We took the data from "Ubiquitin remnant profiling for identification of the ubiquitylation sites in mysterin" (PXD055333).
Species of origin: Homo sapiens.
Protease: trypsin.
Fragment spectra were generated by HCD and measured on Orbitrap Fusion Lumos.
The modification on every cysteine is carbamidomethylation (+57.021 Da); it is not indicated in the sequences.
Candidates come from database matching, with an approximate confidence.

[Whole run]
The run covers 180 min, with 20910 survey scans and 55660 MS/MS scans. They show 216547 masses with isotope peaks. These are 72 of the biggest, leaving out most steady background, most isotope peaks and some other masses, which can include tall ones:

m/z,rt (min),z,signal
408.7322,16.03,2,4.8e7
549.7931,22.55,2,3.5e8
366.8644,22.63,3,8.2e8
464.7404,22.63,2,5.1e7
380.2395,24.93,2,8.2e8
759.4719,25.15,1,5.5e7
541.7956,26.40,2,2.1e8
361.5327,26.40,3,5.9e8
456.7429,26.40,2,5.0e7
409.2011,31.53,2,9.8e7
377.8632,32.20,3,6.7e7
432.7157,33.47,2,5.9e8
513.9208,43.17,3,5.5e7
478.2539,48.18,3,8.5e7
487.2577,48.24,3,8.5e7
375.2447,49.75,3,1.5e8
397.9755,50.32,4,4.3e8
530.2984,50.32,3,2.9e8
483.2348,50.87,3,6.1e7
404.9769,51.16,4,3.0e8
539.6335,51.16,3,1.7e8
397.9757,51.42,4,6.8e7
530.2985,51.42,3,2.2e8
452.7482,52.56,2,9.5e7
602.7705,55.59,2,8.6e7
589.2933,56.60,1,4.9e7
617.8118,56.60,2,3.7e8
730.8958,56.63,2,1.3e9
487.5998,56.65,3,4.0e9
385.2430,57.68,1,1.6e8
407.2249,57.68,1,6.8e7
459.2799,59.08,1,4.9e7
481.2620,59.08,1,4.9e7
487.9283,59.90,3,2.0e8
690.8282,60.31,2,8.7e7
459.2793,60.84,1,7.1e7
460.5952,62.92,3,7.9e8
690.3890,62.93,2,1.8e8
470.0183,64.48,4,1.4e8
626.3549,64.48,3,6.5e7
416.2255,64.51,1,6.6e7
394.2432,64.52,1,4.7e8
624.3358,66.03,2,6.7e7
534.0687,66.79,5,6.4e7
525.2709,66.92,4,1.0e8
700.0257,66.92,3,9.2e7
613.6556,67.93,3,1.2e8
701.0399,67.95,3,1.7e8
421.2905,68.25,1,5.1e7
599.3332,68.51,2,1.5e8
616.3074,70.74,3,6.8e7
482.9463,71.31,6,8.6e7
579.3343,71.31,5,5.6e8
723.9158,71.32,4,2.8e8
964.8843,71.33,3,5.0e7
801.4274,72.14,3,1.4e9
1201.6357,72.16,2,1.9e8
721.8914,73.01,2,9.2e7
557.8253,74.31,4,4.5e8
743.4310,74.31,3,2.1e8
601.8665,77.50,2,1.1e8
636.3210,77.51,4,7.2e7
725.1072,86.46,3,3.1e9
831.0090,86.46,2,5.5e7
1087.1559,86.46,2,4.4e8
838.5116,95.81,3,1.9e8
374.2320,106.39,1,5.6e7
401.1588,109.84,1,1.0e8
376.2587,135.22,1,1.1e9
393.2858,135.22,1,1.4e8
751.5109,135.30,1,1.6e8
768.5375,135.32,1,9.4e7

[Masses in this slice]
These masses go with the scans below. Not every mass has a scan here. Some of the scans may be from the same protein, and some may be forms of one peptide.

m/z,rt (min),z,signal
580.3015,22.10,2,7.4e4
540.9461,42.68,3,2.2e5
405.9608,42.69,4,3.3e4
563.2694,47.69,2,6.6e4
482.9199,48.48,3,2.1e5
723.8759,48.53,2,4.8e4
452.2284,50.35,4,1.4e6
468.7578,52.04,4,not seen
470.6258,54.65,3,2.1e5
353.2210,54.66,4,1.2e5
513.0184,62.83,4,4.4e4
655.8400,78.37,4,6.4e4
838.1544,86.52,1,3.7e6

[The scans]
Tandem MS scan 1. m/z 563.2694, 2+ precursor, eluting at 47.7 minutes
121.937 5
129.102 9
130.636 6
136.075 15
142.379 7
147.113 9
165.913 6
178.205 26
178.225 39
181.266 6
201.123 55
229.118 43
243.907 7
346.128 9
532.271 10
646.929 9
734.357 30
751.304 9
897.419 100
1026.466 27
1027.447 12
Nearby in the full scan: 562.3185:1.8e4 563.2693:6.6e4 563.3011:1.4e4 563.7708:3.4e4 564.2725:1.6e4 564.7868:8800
Fragment ions:
147.113  y1 +K
734.357  y6
897.419  y7 +Y
1026.466  y8 +E
229.118  b2 +VE
129.102  y1-18
201.123  a2
136.075  imm. Y
Suggested sequence: VEYSEEELK [confident]

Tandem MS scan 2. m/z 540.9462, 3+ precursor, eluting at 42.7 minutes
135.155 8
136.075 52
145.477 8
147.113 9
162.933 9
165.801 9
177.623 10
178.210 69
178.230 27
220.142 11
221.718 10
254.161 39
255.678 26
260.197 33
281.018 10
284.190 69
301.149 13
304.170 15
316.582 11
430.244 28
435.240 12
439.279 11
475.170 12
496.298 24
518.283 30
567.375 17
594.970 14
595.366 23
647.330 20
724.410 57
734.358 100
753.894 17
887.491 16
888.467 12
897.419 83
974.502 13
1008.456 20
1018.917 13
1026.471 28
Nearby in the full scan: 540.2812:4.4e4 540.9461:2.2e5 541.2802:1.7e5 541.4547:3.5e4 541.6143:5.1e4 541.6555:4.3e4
Against scan 1, this peptide measures about 495.29 Da heavier. Shared peaks include that scan's y1, y6, y7 and y8. Moved by the same mass: that scan's b2 to 724.410 (b5 here).
Fragment ions:
147.113  y1 +K
260.197  y2 +L
518.283  y4 +EE
647.330  y5 +E
734.358  y6 +S
897.419  y7 +Y
1026.471  y8 +E
254.161  b2 +RP
496.298  b3 +K(+114.04)
595.366  b4 +V
724.410  b5 +E
974.502  b7 +YS
1008.456  y8-18
435.240  b6-18^2
567.375  a4
475.170  int. SEEE
136.075  imm. Y
Suggested sequence: RPK(+114.04)VEYSEEELK [confident]

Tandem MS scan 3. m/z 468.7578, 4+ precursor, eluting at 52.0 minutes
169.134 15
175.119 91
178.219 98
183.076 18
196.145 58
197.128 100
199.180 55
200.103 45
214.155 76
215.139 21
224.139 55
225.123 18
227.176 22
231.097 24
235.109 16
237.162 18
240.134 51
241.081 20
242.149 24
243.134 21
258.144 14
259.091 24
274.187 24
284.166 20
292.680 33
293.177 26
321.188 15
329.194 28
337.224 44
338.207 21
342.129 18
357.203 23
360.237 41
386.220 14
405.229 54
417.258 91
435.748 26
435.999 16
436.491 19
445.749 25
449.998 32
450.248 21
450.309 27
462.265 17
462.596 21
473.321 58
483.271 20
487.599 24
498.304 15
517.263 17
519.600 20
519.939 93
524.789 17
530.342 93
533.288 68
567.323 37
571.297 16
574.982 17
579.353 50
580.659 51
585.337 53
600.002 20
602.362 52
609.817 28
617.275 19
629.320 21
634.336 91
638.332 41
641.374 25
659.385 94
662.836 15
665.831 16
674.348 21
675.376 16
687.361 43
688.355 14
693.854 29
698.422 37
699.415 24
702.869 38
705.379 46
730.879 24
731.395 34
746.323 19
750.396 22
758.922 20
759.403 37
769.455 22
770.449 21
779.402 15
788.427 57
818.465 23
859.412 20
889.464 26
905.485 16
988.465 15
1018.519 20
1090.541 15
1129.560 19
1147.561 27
Fragment ions:
175.119  y1 +R
417.258  y2 +K(+114.04)
530.342  y3 +L
659.385  y4 +E
788.427  y5 +E
1018.519  y7 +ET
1147.561  y8 +E
638.332  y9^2 +K
242.149  b2 +QI
641.374  y4-18
321.188  y4-18^2
1129.560  y8-18
629.320  y9-18^2
693.854  y10-18^2
750.396  y11-18^2
224.139  b2-18
225.123  b2-17
337.224  b3-18
338.207  b3-17
450.309  b4-18
579.353  b5-18
483.271  b8-18^2
662.836  b11-18^2
214.155  a2
Suggested sequence: QIILEKEETEELK(+114.04)R [confident]

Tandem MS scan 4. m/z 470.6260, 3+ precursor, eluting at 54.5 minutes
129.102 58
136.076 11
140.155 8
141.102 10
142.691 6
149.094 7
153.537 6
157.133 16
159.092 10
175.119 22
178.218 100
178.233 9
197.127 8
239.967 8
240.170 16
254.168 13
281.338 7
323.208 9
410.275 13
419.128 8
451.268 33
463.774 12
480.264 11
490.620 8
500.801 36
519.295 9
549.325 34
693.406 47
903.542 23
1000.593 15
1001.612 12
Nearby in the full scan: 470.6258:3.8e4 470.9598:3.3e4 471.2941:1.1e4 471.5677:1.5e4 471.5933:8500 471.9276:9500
Fragment ions:
175.119  y1 +R
451.268  y3 +LY
693.406  y4 +K(+114.04)
903.542  y6 +PI
1000.593  y7 +P
500.801  y7^2
549.325  y8^2 +P
410.275  b4
254.168  b5^2 +P
197.127  b4-17^2
157.133  a2
323.208  int. KPP
519.295  int. K(+114.04)LY
136.076  imm. Y
Suggested sequence: ALKPPPIK(+114.04)LYR [confident]

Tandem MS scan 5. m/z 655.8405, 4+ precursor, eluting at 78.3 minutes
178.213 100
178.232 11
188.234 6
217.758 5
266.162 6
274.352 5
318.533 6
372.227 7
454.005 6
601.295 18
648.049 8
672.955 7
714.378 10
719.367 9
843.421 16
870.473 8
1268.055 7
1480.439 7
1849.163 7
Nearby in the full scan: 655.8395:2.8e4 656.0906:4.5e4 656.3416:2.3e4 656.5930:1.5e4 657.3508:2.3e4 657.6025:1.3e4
Fragment ions:
372.227  y4
601.295  y6 +DN
714.378  y7 +L
843.421  y8 +E
719.367  b11^2
Suggested sequence: DK(+114.04)NSVNFKNIYVLQELDNPGAK [unlikely]; DKNSVNFK(+114.04)NIYVLQELDNPGAK [unlikely]

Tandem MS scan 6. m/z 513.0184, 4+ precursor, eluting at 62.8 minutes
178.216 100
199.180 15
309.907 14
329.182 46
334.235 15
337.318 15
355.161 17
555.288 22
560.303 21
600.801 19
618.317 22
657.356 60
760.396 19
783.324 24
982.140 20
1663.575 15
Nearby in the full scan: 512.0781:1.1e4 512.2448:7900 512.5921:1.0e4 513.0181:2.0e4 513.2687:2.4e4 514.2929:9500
Fragment ions:
560.303  y5
657.356  y6 +P
329.182  y6^2
618.317  b4
355.161  int. PEQ
Suggested sequence: K(+114.04)MPFTEKIMATPEQVGK [possible]; KMPFTEK(+114.04)IMATPEQVGK [unlikely]

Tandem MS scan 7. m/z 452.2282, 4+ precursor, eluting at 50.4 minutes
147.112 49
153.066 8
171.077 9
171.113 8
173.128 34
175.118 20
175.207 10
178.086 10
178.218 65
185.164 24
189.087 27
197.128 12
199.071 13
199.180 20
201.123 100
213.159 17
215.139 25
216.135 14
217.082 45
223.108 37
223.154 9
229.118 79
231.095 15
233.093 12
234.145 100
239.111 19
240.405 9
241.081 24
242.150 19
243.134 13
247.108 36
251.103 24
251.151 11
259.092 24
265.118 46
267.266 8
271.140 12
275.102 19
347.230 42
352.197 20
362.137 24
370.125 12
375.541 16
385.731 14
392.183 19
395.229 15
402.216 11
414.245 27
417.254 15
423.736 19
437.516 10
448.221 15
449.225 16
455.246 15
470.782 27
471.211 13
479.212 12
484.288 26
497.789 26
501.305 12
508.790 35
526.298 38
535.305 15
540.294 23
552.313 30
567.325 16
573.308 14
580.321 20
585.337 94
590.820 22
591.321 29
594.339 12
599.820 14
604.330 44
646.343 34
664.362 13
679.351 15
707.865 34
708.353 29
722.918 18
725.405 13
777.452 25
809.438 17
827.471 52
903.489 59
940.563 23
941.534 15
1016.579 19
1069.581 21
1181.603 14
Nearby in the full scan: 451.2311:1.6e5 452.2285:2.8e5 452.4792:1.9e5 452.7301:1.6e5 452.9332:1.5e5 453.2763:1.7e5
Fragment ions:
147.112  y1 +K
234.145  y2 +S
347.230  y3 +I
484.288  y4 +H
585.337  y5 +T
827.471  y6 +K(+114.04)
414.245  y6^2
940.563  y7 +L
470.782  y7^2
1069.581  y8 +E
535.305  y8^2
599.820  y9^2 +E
707.865  y11^2 +SE
229.118  b2 +VE
392.183  b3 +Y
479.212  b4 +S
216.135  y2-18
567.325  y5-18
526.298  y8-18^2
1181.603  y9-17
590.820  y9-18^2
591.321  y9-17^2
201.123  a2
352.197  int. THI
594.339  int. LK(+114.04)TH
Suggested sequence: VEYSEEELK(+114.04)THISK [confident]

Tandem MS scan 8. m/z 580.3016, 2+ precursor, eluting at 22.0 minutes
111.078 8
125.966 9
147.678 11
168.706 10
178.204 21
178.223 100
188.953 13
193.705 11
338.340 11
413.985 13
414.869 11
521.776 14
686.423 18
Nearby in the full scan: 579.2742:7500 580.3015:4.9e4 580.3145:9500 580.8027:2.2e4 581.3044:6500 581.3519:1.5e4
Fragment ions:
686.423  y5
Suggested sequence: ETNEPVK(+114.04)TK [possible]; ETNEPVKTK(+114.04) [unlikely]

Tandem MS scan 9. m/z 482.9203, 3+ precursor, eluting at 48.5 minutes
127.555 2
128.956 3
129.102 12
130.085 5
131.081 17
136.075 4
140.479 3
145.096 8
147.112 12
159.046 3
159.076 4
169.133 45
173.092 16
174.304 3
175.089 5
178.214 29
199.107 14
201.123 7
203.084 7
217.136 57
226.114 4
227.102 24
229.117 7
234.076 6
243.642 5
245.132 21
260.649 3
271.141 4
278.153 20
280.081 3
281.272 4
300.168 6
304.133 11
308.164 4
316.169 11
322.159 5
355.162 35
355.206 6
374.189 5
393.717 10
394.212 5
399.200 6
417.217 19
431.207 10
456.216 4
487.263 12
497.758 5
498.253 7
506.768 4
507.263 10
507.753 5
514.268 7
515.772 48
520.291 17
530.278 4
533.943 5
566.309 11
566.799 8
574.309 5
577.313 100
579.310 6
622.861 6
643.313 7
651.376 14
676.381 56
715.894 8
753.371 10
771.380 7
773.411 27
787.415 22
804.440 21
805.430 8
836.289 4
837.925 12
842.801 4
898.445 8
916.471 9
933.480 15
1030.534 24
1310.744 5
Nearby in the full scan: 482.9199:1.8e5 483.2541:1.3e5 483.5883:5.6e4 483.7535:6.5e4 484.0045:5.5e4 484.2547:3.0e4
Fragment ions:
147.112  y1 +K
278.153  y2 +M
520.291  y3 +K(+114.04)
260.649  y3^2
577.313  y4 +G
676.381  y5 +V
804.440  y6 +Q
933.480  y7 +E
1030.534  y8 +P
515.772  y8^2
245.132  b2 +IM
316.169  b3 +A
417.217  b4 +T
514.268  b5 +P
643.313  b6 +E
129.102  y1-18
130.085  y1-17
787.415  y6-17
394.212  y6-17^2
506.768  y8-18^2
507.263  y8-17^2
217.136  a2
145.096  int. AT-28
173.092  int. AT
175.089  int. MA-28
199.107  int. TP
203.084  int. MA
227.102  int. PE
300.168  int. GK(+114.04)
304.133  int. MAT
355.162  int. PEQ
431.207  int. GK(+114.04)M
530.278  int. VGK(+114.04)M
Suggested sequence: IMATPEQVGK(+114.04)MK [confident]

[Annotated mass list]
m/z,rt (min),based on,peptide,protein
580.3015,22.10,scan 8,ETNEPVK(+114.04)TK (uncertain),"XRCC6, if the peptide is right"
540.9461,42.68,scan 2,RPK(+114.04)VEYSEEELK,XRCC6
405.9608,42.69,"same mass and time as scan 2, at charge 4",RPK(+114.04)VEYSEEELK,XRCC6
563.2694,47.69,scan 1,VEYSEEELK,XRCC6
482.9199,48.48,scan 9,IMATPEQVGK(+114.04)MK,XRCC6
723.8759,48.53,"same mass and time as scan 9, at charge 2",IMATPEQVGK(+114.04)MK,XRCC6
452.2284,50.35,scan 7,VEYSEEELK(+114.04)THISK,XRCC6
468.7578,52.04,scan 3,QIILEKEETEELK(+114.04)R,XRCC6
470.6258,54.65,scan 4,ALKPPPIK(+114.04)LYR,XRCC6
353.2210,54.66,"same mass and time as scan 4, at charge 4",ALKPPPIK(+114.04)LYR,XRCC6
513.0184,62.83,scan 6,K(+114.04)MPFTEKIMATPEQVGK (only a guess),"XRCC6, if the peptide is right"
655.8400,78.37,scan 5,DK(+114.04)NSVNFKNIYVLQELDNPGAK (only a guess),"XRCC6, if the peptide is right"
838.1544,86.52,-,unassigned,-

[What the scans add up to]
- Scans 1, 2, 3, 4, 7 and 9: 6 peptides of X-ray repair cross-complementing protein 6 (XRCC6, P12956). These scans cover residues 280-290, 326-339, 452-463 and 554-570 of its 609 residues. Scans 5, 6 and 8 may belong here too.